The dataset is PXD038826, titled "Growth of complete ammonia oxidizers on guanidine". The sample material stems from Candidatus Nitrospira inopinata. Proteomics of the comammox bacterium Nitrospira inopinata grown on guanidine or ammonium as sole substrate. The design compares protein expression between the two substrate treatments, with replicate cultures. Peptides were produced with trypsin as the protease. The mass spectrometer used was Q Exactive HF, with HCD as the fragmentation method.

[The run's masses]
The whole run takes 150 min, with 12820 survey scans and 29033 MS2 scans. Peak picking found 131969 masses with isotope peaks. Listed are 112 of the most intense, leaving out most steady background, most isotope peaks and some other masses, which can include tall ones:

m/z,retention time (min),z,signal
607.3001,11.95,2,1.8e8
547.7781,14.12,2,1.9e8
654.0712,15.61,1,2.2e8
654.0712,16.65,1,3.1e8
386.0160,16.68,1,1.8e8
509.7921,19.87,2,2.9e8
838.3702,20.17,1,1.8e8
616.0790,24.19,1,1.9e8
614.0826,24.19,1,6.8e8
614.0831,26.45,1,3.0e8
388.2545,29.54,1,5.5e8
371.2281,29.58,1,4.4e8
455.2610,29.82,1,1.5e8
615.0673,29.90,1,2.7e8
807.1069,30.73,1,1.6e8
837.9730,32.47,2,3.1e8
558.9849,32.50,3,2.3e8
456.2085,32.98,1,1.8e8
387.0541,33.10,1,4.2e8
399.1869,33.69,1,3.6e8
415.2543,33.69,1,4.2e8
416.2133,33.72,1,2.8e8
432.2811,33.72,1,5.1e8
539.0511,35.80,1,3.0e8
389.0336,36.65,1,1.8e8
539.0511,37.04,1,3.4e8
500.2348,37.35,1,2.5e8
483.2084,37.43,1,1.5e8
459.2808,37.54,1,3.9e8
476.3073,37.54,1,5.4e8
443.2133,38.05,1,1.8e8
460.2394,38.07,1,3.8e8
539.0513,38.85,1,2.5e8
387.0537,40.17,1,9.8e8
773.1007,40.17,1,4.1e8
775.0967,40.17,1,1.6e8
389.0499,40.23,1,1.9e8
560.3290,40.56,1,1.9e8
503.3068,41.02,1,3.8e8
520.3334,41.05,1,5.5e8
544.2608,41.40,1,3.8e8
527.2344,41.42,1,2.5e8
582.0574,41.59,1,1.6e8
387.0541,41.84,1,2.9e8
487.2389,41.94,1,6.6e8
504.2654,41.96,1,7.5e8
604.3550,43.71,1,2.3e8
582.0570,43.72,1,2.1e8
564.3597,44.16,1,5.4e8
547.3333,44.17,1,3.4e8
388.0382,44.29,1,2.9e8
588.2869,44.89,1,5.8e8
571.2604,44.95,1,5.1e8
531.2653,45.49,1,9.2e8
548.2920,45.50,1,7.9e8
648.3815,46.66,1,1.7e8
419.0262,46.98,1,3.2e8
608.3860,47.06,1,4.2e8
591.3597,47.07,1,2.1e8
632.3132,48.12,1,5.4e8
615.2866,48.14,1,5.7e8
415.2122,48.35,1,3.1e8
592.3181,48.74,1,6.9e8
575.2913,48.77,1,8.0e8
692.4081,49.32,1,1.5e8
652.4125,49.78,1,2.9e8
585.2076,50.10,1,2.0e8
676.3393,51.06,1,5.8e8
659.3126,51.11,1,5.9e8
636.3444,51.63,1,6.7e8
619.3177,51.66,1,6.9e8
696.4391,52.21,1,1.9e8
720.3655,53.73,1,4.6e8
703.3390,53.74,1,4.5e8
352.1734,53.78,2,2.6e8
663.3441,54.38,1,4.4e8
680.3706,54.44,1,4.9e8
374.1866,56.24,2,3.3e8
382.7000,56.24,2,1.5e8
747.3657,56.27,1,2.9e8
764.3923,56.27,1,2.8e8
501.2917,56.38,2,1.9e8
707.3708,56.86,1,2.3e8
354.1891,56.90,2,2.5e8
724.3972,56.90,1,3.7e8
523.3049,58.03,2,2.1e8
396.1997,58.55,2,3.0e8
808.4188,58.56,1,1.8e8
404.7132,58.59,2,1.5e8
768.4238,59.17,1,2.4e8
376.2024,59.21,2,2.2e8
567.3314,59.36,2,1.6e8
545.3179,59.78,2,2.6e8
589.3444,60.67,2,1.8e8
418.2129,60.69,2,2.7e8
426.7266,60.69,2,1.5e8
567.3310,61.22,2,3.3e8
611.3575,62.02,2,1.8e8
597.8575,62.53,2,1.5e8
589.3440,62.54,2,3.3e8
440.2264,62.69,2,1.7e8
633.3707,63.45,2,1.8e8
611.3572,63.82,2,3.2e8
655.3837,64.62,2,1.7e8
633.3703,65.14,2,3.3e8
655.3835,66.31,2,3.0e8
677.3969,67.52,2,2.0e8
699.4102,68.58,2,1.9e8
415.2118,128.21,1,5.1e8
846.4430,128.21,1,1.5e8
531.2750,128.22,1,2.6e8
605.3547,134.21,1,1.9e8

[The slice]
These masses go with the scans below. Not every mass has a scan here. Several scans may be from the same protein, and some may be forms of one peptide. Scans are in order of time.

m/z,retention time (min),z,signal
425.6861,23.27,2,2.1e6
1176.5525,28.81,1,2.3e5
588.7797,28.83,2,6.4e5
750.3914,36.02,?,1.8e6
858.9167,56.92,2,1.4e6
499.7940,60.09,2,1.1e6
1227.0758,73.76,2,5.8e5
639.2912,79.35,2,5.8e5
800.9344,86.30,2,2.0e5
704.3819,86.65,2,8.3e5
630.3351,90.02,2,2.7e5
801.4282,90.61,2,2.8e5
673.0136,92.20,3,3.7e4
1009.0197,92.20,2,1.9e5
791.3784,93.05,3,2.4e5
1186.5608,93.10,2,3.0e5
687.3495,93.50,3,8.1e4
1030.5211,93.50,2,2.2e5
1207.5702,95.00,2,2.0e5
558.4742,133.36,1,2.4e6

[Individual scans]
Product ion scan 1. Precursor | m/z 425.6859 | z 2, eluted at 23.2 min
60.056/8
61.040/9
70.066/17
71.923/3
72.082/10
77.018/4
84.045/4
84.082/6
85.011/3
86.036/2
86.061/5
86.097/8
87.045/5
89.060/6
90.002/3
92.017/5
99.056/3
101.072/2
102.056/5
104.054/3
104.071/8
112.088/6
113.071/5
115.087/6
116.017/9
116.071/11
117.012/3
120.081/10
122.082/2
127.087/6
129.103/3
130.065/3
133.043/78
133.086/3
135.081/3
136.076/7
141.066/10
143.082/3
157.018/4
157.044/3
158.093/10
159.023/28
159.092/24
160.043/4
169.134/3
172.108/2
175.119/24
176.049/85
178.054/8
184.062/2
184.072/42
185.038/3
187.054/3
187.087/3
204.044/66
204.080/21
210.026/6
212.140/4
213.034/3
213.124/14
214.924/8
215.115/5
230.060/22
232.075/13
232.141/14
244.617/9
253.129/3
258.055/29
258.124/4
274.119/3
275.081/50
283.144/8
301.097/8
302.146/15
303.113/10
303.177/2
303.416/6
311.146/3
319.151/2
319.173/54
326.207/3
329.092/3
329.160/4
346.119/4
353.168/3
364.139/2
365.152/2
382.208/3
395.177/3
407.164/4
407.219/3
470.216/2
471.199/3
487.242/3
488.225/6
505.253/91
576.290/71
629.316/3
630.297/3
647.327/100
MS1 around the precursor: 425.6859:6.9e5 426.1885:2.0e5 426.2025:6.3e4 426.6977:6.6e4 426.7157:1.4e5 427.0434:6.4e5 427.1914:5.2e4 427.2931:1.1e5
Possible sequences:
1) [+43.0058]-C[+57.0215]AAWSGR (confidence 0.90)
Annotation:
y1	175.12
y2	232.14
y3	319.17
y4	505.25
y4++	253.13
y5	576.29
y6	647.33
b1	204.04
b2	275.08
b3	346.12
y1-NH3	158.09
y2-NH3	215.12
y3-NH3	302.15
y4-H2O	487.24
y4-NH3	488.23
y4-NH3++	244.62
y6-H2O	629.32
y6-NH3	630.30
a1	176.05
internal AA-CO	115.09
internal AA	143.08
internal AW	258.12
internal WS	274.12
internal AAW	329.16
imm(R-NH3)	112.09
imm(C(cam))	133.04
imm(W)	159.09

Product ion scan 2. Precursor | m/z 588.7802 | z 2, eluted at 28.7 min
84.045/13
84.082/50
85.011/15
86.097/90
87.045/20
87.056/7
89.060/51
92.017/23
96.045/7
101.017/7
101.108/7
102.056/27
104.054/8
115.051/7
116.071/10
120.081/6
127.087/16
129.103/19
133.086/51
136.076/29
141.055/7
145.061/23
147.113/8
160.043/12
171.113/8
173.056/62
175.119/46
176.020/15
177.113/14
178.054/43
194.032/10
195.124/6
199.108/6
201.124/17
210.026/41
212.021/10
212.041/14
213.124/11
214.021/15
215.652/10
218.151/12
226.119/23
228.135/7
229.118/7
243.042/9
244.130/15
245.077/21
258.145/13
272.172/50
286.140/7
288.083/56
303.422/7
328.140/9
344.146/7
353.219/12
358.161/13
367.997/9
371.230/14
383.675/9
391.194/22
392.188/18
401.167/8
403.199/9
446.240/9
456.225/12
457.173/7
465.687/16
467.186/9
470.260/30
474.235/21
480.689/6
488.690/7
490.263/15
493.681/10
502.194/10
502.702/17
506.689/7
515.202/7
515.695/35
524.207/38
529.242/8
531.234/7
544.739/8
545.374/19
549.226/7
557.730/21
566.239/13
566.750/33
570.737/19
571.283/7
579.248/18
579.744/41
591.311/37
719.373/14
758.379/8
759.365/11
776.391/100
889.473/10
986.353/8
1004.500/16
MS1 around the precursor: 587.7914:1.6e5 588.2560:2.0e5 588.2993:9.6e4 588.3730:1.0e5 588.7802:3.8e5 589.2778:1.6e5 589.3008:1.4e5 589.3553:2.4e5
Possible sequences:
1) [+43.0058]-EDLGQTVTDR (confidence 0.90)
Annotation:
y1	175.12
y3	391.19
y4	490.26
y5	591.31
y6	719.37
y7	776.39
y8	889.47
y9	1004.50
b1	173.06
b2	288.08
b3	401.17
y7-H2O	758.38
y7-NH3	759.37
a1	145.06
internal DLG	286.14
imm(E-H2O)	84.05
imm(L/I)	86.10
imm(E)	102.06

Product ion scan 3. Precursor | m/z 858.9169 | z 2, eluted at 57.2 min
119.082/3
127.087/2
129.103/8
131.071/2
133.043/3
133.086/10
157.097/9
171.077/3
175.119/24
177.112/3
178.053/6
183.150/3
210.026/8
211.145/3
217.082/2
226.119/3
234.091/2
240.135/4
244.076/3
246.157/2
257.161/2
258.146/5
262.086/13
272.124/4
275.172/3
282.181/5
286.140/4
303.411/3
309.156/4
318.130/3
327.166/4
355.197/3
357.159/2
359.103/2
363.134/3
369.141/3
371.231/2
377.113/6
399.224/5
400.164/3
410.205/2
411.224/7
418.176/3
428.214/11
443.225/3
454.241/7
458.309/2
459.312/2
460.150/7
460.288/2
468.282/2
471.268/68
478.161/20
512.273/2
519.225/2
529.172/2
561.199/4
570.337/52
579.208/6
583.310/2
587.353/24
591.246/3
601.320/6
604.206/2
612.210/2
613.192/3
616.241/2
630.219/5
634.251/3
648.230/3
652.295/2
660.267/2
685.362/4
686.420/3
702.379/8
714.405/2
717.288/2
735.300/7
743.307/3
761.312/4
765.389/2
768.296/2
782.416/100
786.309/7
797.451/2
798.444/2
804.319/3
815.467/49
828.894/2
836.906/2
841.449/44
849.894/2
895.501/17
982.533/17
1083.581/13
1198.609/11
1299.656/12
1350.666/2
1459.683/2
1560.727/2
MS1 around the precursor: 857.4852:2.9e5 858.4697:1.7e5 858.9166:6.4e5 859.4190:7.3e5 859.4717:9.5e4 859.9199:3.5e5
Possible sequences:
1) [+43.0058]-ITC[+57.0215]TDTSLPDVPQAR (confidence 0.90)
Annotation:
y1	175.12
y2	246.16
y4	471.27
y5	570.34
y6	685.36
y7	782.42
y8	895.50
y9	982.53
y10	1083.58
y11	1198.61
y12	1299.66
y13	1459.68
y14	1560.73
b1	157.10
b2	258.15
b3	418.18
b4	519.23
b5	634.25
b6	735.30
y4-NH3	454.24
y7-NH3	765.39
b2-H2O	240.14
b3-H2O	400.16
b5-H2O	616.24
b6-H2O	717.29
b7-H2O	804.32
a1	129.10
internal LP-CO	183.15
internal LP	211.15
internal TD	217.08
internal PQ	226.12
internal TC[+57.0215]-CO	234.09
internal TC[+57.0215]-H2O	244.08
internal TC[+57.0215]	262.09
internal TDT	318.13
internal C[+57.0215]TD-H2O	359.10
internal TC[+57.0215]T	363.13
internal C[+57.0215]TD	377.11
internal TSLP	399.22
internal TC[+57.0215]TD	478.16
imm(C(cam))	133.04

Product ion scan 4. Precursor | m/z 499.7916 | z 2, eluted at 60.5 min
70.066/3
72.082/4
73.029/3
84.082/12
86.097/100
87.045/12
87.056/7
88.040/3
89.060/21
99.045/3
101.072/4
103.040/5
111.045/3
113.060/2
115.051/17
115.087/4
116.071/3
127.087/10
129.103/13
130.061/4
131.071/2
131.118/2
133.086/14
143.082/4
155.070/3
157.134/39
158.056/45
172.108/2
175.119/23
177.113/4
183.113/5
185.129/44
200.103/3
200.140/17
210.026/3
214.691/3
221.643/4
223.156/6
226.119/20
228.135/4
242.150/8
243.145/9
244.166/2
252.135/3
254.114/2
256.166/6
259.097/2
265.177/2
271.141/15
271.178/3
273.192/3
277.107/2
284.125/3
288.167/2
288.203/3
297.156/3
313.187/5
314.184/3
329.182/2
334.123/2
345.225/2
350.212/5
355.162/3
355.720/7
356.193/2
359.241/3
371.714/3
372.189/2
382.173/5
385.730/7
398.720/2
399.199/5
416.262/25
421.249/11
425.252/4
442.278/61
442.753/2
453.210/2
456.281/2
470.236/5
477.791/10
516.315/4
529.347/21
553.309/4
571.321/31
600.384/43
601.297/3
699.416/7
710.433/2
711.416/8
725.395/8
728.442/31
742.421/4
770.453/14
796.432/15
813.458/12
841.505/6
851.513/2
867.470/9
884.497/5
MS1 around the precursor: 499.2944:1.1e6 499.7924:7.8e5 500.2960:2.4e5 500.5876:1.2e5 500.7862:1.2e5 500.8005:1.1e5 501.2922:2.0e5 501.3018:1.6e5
Possible sequences:
1) [+43.0058]-NIQALGAIR (confidence 0.80)
Annotation:
y1	175.12
y2	288.20
y3	359.24
y4	416.26
y5	529.35
y5++	265.18
y6	600.38
y7	728.44
b1	158.06
b2	271.14
b3	399.20
b4	470.24
y2-NH3	271.18
y7-NH3	711.42
b2-NH3	254.11
b3-NH3	382.17
b4-NH3	453.21
a1	130.06
a2	243.15
internal ALG	242.15
internal IQA	313.19
imm(L/I)	86.10
imm(N)	87.06
imm(Q)	101.07

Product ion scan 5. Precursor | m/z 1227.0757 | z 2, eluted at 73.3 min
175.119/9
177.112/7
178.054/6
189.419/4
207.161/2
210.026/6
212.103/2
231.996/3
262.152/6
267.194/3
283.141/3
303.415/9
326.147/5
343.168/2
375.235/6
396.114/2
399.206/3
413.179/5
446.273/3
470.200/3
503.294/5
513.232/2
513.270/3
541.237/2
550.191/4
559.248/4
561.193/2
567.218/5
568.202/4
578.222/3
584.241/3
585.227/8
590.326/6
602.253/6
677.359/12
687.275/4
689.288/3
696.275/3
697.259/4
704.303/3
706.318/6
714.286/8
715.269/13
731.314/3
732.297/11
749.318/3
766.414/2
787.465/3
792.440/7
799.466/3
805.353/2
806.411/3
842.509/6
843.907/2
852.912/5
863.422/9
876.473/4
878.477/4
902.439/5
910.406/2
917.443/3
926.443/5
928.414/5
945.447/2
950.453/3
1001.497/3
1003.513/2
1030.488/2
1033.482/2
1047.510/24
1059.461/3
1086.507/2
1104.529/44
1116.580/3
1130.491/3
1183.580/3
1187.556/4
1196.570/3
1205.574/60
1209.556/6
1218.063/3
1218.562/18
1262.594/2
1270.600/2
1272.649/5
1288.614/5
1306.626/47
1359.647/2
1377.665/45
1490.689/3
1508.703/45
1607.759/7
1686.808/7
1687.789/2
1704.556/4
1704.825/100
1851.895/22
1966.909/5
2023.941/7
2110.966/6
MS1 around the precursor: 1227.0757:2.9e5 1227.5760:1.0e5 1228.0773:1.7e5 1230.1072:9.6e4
Possible sequences:
1) [+43.0058]-KGNSGDFPVMATTGPSGESSGALSR (confidence 0.45)
2) K[+43.0058]GNSGDFPVMATTGPSGESSGALSR (confidence 0.45)
The peaks do not settle the modification site.
Annotation, assuming the first:
y1	175.12
y2	262.15
y3	375.24
y4	446.27
y5	503.29
y6	590.33
y7	677.36
y9	863.42
y10	950.45
y11	1047.51
y12	1104.53
y13	1205.57
y14	1306.63
y15	1377.67
y16	1508.70
y17	1607.76
y18	1704.83
y18++	852.91
y19	1851.90
y19++	926.44
y20	1966.91
y21	2023.94
y22	2110.97
b3	343.17
b6	602.25
b7	749.32
b9	945.45
y11-NH3	1030.49
y12-H2O	1086.51
y13-H2O	1187.56
y14-H2O	1288.61
y15-H2O	1359.65
y16-H2O	1490.69
y18-H2O	1686.81
y18-NH3	1687.79
y18-H2O++	843.91
y19-H2O++	917.44
b2-NH3	212.10
b3-NH3	326.15
b4-NH3	413.18
b5-NH3	470.20
b6-H2O	584.24
b6-NH3	585.23
b7-H2O	731.31
b7-NH3	732.30
b9-NH3	928.41
b10-NH3	1059.46
b11-NH3	1130.49
p-H2O++	1218.06
p-NH3++	1218.56
internal PVMA	399.21

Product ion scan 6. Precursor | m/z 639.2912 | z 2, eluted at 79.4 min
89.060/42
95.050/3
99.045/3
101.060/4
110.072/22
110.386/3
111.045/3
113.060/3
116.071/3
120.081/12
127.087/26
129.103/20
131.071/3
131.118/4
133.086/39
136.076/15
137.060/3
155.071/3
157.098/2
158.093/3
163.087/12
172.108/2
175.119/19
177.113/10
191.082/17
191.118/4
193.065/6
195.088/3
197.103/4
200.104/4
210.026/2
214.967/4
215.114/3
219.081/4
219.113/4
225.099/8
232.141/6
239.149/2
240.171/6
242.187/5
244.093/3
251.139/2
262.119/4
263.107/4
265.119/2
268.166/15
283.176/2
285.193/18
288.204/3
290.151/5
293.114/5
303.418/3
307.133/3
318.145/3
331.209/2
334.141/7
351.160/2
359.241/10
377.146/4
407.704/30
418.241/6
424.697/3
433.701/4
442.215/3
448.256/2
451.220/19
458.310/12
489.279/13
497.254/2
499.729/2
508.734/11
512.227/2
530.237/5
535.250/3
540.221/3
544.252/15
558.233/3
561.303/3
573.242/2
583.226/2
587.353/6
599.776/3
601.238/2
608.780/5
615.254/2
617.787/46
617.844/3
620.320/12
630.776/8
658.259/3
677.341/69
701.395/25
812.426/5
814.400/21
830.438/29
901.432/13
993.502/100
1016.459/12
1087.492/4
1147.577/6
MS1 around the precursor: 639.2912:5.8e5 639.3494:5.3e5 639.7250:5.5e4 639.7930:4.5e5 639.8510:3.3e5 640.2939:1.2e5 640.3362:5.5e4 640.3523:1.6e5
Possible sequences:
1) [+43.0058]-FADSHGMASVGR (confidence 0.90)
Annotation:
y1	175.12
y2	232.14
y3	331.21
y4	418.24
y5	489.28
y6	620.32
y7	677.34
y8	814.40
y8++	407.70
y9	901.43
y9++	451.22
y10	1016.46
y10++	508.73
y11	1087.49
y11++	544.25
b1	191.08
b2	262.12
b3	377.15
b5	601.24
b6	658.26
y1-NH3	158.09
y2-NH3	215.11
y9-H2O++	442.22
y10-H2O++	499.73
y11-H2O++	535.25
b5-H2O	583.23
a1	163.09
a5	573.24
p-NH3++	630.78
imm(H)	110.07
imm(F)	120.08

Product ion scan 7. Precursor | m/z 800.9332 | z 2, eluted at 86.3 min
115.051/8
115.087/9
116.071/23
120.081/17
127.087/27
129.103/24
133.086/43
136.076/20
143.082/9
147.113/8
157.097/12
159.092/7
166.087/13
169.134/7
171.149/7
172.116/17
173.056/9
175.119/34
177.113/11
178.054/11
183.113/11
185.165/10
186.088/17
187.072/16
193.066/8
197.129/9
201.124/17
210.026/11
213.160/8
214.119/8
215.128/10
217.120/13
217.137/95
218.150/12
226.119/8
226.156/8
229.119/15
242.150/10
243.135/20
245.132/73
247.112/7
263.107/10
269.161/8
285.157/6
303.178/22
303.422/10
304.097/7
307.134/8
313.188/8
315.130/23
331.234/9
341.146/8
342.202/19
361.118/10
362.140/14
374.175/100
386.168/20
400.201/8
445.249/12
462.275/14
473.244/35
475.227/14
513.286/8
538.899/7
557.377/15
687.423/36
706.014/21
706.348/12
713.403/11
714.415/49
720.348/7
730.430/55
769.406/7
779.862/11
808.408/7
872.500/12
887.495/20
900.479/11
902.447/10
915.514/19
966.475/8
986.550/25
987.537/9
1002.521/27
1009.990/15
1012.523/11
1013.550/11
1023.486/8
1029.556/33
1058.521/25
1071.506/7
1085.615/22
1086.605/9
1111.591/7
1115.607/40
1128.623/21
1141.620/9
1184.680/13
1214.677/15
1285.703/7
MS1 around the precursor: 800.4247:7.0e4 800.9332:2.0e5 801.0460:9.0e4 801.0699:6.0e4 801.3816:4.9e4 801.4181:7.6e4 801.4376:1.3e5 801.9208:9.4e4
Possible sequences:
1) MLEVVNGQPK[+43.0058]MLAK (confidence 0.90)
Annotation:
y1	147.11
y2	218.15
y3	331.23
y4	462.28
y6	730.43
y8	915.51
y9	1029.56
y10	1128.62
b2	245.13
b3	374.18
b4	473.24
y1-H2O	129.10
y2-NH3	201.12
y4-NH3	445.25
y6-NH3	713.40
y9-NH3	1012.52
y10-NH3	1111.59
a2	217.14
internal VVN	313.19
internal LEV	342.20
internal PK[+43.0058]M	400.20
internal PK[+43.0058]ML	513.29

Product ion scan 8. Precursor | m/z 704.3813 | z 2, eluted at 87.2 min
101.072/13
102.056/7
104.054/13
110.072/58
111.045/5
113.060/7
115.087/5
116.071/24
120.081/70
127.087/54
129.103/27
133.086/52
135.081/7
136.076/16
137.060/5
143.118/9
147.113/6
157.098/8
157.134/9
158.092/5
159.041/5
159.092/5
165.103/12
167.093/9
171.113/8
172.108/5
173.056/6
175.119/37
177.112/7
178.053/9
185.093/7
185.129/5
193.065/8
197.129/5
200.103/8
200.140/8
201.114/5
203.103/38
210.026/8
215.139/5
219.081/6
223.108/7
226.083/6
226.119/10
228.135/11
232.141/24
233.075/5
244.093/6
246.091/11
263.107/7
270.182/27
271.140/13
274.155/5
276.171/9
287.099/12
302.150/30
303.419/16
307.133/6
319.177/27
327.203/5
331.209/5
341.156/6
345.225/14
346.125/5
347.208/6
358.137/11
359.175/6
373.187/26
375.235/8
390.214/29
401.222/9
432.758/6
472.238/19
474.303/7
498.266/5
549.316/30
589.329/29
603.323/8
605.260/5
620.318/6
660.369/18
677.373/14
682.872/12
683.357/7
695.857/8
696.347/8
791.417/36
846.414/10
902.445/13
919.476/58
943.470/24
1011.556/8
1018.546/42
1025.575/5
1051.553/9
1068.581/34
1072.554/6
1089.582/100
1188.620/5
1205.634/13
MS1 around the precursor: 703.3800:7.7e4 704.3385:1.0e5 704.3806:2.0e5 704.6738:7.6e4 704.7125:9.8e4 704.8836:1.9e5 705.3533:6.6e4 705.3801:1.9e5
Possible sequences:
1) FK[+43.0058]AVQNQGFLGR (confidence 0.55)
2) [+43.0058]-FKAVQNQGFLGR (confidence 0.30)
The peaks do not settle the modification site.
Annotation, assuming the first:
y1	175.12
y2	232.14
y3	345.23
y5	549.32
y6	677.37
y7	791.42
y8	919.48
y9	1018.55
y10	1089.58
b2	319.18
b3	390.21
y1-NH3	158.09
y8-NH3	902.45
y10-NH3	1072.55
b2-NH3	302.15
b3-NH3	373.19
imm(Q)	101.07
imm(F)	120.08

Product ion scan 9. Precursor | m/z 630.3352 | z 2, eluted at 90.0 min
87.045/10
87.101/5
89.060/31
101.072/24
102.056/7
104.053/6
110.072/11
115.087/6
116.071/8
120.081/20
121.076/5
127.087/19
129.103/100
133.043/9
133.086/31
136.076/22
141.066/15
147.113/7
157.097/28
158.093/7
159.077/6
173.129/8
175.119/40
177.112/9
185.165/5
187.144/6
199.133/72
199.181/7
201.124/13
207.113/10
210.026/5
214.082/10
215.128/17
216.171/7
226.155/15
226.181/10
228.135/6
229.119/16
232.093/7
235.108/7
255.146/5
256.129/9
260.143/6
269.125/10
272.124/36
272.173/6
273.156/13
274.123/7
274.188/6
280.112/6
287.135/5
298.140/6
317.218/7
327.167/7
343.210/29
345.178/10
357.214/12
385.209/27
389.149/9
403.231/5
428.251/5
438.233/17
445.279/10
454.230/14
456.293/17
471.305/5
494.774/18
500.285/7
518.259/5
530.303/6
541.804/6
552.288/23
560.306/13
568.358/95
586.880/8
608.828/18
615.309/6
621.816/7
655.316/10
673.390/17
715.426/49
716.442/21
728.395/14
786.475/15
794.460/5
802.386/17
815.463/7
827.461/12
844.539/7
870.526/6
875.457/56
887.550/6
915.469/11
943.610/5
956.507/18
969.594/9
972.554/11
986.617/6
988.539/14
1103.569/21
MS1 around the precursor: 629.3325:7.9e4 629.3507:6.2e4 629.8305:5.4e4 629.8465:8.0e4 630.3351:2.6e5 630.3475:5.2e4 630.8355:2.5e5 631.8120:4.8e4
Possible sequences:
1) [+43.0058]-IDLC[+57.0215]FPKPAR (confidence 0.85)
Annotation:
y1	175.12
y3	343.21
y4	471.31
y5	568.36
y6	715.43
y7	875.46
y7++	438.23
y8	988.54
y8++	494.77
y9	1103.57
y9++	552.29
b1	157.10
b2	272.12
b3	385.21
y1-NH3	158.09
a1	129.10
a3	357.21
p-NH3++	621.82
internal DL-CO	201.12
internal PK	226.16
internal DL	229.12
internal LC[+57.0215]	274.12
internal DLC[+57.0215]	389.15
imm(F)	120.08
imm(C(cam))	133.04

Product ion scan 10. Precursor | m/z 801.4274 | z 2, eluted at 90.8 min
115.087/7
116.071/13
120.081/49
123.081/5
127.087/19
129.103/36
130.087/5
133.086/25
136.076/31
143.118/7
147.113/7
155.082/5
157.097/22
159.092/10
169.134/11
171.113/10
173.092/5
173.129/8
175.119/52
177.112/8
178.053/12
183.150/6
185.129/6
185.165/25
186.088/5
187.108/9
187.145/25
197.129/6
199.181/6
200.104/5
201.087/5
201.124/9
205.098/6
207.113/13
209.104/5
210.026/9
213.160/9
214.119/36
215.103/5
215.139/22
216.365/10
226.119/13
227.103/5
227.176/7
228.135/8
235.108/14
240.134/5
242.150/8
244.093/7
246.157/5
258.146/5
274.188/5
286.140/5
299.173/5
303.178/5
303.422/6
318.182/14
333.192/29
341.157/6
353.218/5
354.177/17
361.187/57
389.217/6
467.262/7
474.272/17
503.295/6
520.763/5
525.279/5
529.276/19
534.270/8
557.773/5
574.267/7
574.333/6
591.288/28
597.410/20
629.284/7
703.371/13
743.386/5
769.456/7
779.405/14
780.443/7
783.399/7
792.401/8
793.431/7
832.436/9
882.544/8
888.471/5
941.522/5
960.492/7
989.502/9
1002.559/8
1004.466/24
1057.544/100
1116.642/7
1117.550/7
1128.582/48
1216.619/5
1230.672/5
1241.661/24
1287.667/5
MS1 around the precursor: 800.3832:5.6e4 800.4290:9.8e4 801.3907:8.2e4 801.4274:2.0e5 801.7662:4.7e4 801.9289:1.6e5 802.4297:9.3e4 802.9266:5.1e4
Possible sequences:
1) [+43.0058]-IGFIAPQQIGPFDR (confidence 0.90)
Annotation:
y1	175.12
y4	534.27
y5	591.29
y7	832.44
y8	960.49
y9	1057.54
y9++	529.28
y10	1128.58
y11	1241.66
b1	157.10
b2	214.12
b3	361.19
b4	474.27
y5-NH3	574.27
y9-NH3++	520.76
a1	129.10
a3	333.19
internal GP-CO	127.09
internal IG-CO	143.12
internal GP	155.08
internal IG	171.11
internal IA	185.13
internal GF	205.10
internal PQ	226.12
internal QI	242.15
internal QIG	299.17
internal GFI	318.18
internal PQQ	354.18
internal GFIA	389.22
internal PQQI	467.26
imm(F)	120.08

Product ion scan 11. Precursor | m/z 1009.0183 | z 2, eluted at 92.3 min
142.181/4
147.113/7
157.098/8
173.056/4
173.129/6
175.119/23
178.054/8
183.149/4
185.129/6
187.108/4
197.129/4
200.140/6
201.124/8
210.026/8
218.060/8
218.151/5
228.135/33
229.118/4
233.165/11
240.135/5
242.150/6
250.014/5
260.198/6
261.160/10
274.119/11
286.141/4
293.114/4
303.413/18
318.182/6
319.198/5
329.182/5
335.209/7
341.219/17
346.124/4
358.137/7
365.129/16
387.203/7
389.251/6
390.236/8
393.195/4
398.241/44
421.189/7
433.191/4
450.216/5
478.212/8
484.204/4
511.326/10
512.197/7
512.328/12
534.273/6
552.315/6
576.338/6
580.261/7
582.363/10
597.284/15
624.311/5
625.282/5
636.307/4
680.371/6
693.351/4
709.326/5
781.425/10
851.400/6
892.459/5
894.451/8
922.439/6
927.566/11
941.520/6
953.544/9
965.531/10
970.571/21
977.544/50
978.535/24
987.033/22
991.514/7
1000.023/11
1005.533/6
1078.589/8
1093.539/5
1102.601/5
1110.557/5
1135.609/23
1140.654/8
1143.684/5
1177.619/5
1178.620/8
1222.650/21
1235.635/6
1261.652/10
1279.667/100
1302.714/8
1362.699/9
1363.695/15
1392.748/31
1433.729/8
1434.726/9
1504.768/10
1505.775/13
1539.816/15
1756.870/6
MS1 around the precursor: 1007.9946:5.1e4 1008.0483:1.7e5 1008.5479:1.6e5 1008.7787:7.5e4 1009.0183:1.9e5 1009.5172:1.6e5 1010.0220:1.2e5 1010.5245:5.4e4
Possible sequences:
1) LFGC[+57.0215]FIGSGTPVTQYTIR (confidence 0.99)
Annotation:
y1	175.12
y3	389.25
y4	552.32
y5	680.37
y6	781.43
y8	977.54
y9	1078.59
y10	1135.61
y11	1222.65
y12	1279.67
y13	1392.75
y14	1539.82
y16	1756.87
b2	261.16
b3	318.18
b4	478.21
b5	625.28
y12-H2O	1261.65
a2	233.17
a4	450.22
a5	597.28
internal VTQ	329.18
internal FGC[+57.0215]	365.13
internal C[+57.0215]FI	421.19
internal FGC[+57.0215]F	512.20

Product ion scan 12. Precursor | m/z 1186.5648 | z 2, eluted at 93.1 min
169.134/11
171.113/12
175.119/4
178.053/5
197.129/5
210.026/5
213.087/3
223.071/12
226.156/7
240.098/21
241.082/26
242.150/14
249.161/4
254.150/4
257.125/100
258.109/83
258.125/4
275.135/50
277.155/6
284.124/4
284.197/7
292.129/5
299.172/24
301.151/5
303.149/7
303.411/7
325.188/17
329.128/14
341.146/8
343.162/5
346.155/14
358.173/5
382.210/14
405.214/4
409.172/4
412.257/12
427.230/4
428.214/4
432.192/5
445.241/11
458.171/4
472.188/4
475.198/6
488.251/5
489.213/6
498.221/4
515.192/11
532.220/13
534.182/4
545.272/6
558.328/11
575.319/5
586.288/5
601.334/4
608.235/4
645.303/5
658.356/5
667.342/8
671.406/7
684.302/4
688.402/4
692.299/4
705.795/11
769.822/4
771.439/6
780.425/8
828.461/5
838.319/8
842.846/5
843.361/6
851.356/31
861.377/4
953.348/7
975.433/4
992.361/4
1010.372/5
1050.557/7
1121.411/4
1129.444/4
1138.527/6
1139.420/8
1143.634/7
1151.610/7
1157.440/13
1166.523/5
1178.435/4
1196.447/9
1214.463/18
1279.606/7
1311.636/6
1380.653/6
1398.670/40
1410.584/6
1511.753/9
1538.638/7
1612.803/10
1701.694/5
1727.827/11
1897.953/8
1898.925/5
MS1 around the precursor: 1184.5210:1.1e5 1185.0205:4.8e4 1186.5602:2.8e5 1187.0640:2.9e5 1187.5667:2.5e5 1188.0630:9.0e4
Possible sequences:
1) TN[+0.9840]GYNSAEDGFGPVQYLLGIQQ (confidence 0.85)
2) TNGYN[+0.9840]SAEDGFGPVQYLLGIQQ (confidence 0.05)
The peaks do not settle the modification site.
Annotation, assuming the first:
y2	275.14
y4	445.24
y5	558.33
y6	671.41
b8	838.32
b9	953.35
b10	1010.37
b11	1157.44
b12	1214.46
b14	1410.58
b15	1538.64
b16	1701.69
y2-H2O	257.13
y2-NH3	258.11
y4-H2O	427.23
y4-NH3	428.21
b5-NH3	534.18
b10-H2O	992.36
b11-H2O	1139.42
b12-H2O	1196.45
a11	1129.44
internal GPV	254.15
internal LLG	284.20
internal GIQ	299.17
internal PVQ	325.19
internal GPVQ	382.21
internal QYL	405.21
internal LGIQ	412.26
internal PVQY	488.25
internal PVQYL	601.33

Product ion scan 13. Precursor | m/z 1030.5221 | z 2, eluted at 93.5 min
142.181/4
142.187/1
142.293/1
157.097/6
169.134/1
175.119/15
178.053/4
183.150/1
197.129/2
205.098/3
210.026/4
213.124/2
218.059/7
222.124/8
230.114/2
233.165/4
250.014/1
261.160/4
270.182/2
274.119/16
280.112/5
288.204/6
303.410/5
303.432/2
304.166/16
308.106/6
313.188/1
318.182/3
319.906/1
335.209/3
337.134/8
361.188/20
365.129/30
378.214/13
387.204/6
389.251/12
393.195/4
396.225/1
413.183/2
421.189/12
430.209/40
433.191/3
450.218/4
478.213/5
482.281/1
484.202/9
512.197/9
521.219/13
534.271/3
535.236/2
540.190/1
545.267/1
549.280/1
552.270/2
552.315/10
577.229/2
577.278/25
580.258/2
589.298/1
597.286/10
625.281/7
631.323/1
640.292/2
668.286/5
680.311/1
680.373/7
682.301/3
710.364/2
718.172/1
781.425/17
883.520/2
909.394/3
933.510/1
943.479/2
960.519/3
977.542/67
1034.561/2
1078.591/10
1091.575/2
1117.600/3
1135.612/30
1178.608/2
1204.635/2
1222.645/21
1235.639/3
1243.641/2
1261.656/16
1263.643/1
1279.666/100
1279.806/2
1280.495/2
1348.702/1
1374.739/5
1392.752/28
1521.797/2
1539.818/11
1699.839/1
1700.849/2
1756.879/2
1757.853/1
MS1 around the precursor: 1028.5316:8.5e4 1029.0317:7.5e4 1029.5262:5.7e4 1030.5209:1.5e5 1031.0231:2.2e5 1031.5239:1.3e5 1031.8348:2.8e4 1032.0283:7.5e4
Compared with scan 11, the neutral mass is about 43.01 Da heavier. The peaks in common include scan 11's y8, y9, y10, y11, y12, y13, y14 and y16. Shifted by that mass: that scan's b2 to 304.17, b3 to 361.19, b4 to 521.22, b5 to 668.29.
Possible sequences:
1) [+43.0058]-LFGC[+57.0215]FIGSGTPVTQYTIR (confidence 0.90)
Annotation:
y1	175.12
y2	288.20
y3	389.25
y4	552.32
y5	680.37
y6	781.43
y8	977.54
y9	1078.59
y10	1135.61
y11	1222.65
y12	1279.67
y13	1392.75
y14	1539.82
y15	1699.84
y16	1756.88
b1	157.10
b2	304.17
b3	361.19
b4	521.22
b5	668.29
y8-NH3	960.52
y10-H2O	1117.60
y11-H2O	1204.64
y12-H2O	1261.66
y13-H2O	1374.74
y14-H2O	1521.80
a5	640.29
internal PV-CO	169.13
internal PV	197.13
internal FG	205.10
internal GC[+57.0215]	218.06
internal TQ	230.11
internal FI-CO	233.17
internal FI	261.16
internal C[+57.0215]F-CO	280.11
internal C[+57.0215]F	308.11
internal FIG	318.18
internal FGC[+57.0215]	365.13
internal C[+57.0215]FI	421.19
internal GC[+57.0215]FI	478.21
internal FGC[+57.0215]F	512.20
internal PVTQY	589.30
y15 13C	1700.85

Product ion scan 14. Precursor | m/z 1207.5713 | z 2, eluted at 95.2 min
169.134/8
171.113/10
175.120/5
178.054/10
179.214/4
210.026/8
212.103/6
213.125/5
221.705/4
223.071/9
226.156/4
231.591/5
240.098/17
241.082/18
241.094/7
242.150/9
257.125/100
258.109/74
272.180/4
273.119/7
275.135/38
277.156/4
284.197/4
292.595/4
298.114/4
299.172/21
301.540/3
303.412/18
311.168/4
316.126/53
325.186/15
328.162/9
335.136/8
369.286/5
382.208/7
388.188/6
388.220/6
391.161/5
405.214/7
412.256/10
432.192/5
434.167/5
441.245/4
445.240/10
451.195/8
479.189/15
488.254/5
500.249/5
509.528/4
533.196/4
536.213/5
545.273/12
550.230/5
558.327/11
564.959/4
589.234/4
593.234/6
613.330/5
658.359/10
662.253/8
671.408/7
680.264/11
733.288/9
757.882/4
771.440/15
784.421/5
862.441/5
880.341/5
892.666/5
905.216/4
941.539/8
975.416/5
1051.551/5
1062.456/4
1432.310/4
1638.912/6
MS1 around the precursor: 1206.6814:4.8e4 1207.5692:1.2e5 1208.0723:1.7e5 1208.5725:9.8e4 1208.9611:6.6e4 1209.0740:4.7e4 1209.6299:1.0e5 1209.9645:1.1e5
Possible sequences:
1) [+43.0058]-TNGYNSAEDGFGPVQYLLGIQQ (confidence 0.40)
Annotation:
y2	275.14
y3	388.22
y4	445.24
y5	558.33
y6	671.41
b3	316.13
b4	479.19
b5	593.23
b6	680.26
b8	880.34
y2-H2O	257.13
y2-NH3	258.11
b2-H2O	241.09
b3-H2O	298.11
b6-H2O	662.25
b7-H2O	733.29
a4	451.20
internal NSA	273.12
internal LLG	284.20
internal GIQ	299.17
internal PVQ	325.19
internal NGY	335.14
internal GPVQ	382.21
internal QYL	405.21
internal LGIQ	412.26
internal PVQY	488.25

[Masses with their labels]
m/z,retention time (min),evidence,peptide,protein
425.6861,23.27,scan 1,[+43.0058]-C[+57.0215]AAWSGR,Uncharacterized protein (A0A0S4KTC6)
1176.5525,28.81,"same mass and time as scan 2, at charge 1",[+43.0058]-EDLGQTVTDR,Uncharacterized protein (A0A0S4KTC6)
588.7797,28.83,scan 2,[+43.0058]-EDLGQTVTDR,Uncharacterized protein (A0A0S4KTC6)
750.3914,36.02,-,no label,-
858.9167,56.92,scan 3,[+43.0058]-ITC[+57.0215]TDTSLPDVPQAR,Uncharacterized protein (A0A0S4KTC6)
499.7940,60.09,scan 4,[+43.0058]-NIQALGAIR (uncertain),"Uncharacterized protein (A0A0S4KTC6), if the peptide is right"
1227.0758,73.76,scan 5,[+43.0058]-KGNSGDFPVMATTGPSGESSGALSR (site uncertain),Uncharacterized protein (A0A0S4KTC6)
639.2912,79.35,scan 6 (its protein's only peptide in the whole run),[+43.0058]-FADSHGMASVGR,YncE family protein (A0A0S4KS31) (rests on one peptide)
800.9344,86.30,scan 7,MLEVVNGQPK[+43.0058]MLAK,Uncharacterized protein (A0A0S4KTC6)
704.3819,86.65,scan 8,FK[+43.0058]AVQNQGFLGR (site uncertain),Uncharacterized protein (A0A0S4KTC6)
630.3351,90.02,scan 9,[+43.0058]-IDLC[+57.0215]FPKPAR,Uncharacterized protein (A0A0S4KTC6)
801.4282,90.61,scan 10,[+43.0058]-IGFIAPQQIGPFDR,Uncharacterized protein (A0A0S4KTC6)
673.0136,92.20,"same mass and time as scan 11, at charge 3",LFGC[+57.0215]FIGSGTPVTQYTIR,Uncharacterized protein (A0A0S4KTC6)
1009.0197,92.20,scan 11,LFGC[+57.0215]FIGSGTPVTQYTIR,Uncharacterized protein (A0A0S4KTC6)
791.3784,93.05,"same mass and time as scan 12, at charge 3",TN[+0.9840]GYNSAEDGFGPVQYLLGIQQ (site uncertain),Uncharacterized protein (A0A0S4KTC6)
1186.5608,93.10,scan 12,TN[+0.9840]GYNSAEDGFGPVQYLLGIQQ (site uncertain),Uncharacterized protein (A0A0S4KTC6)
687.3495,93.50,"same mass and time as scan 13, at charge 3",[+43.0058]-LFGC[+57.0215]FIGSGTPVTQYTIR,Uncharacterized protein (A0A0S4KTC6)
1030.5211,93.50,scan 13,[+43.0058]-LFGC[+57.0215]FIGSGTPVTQYTIR,Uncharacterized protein (A0A0S4KTC6)
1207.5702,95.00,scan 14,[+43.0058]-TNGYNSAEDGFGPVQYLLGIQQ (only a guess),"Uncharacterized protein (A0A0S4KTC6), if the peptide is right"
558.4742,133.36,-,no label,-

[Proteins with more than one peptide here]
- Scans 1, 2, 3, 5, 7, 8, 9, 10, 11, 12 and 13: 10 peptides of Uncharacterized protein (NITINOP_1582, A0A0S4KTC6, Candidatus Nitrospira). These scans cover residues 288-297, 363-372, 402-423, 426-443, 469-496, 599-610, 617-641 and 704-725 of its 725 residues. Scans 4 and 14 may belong here too.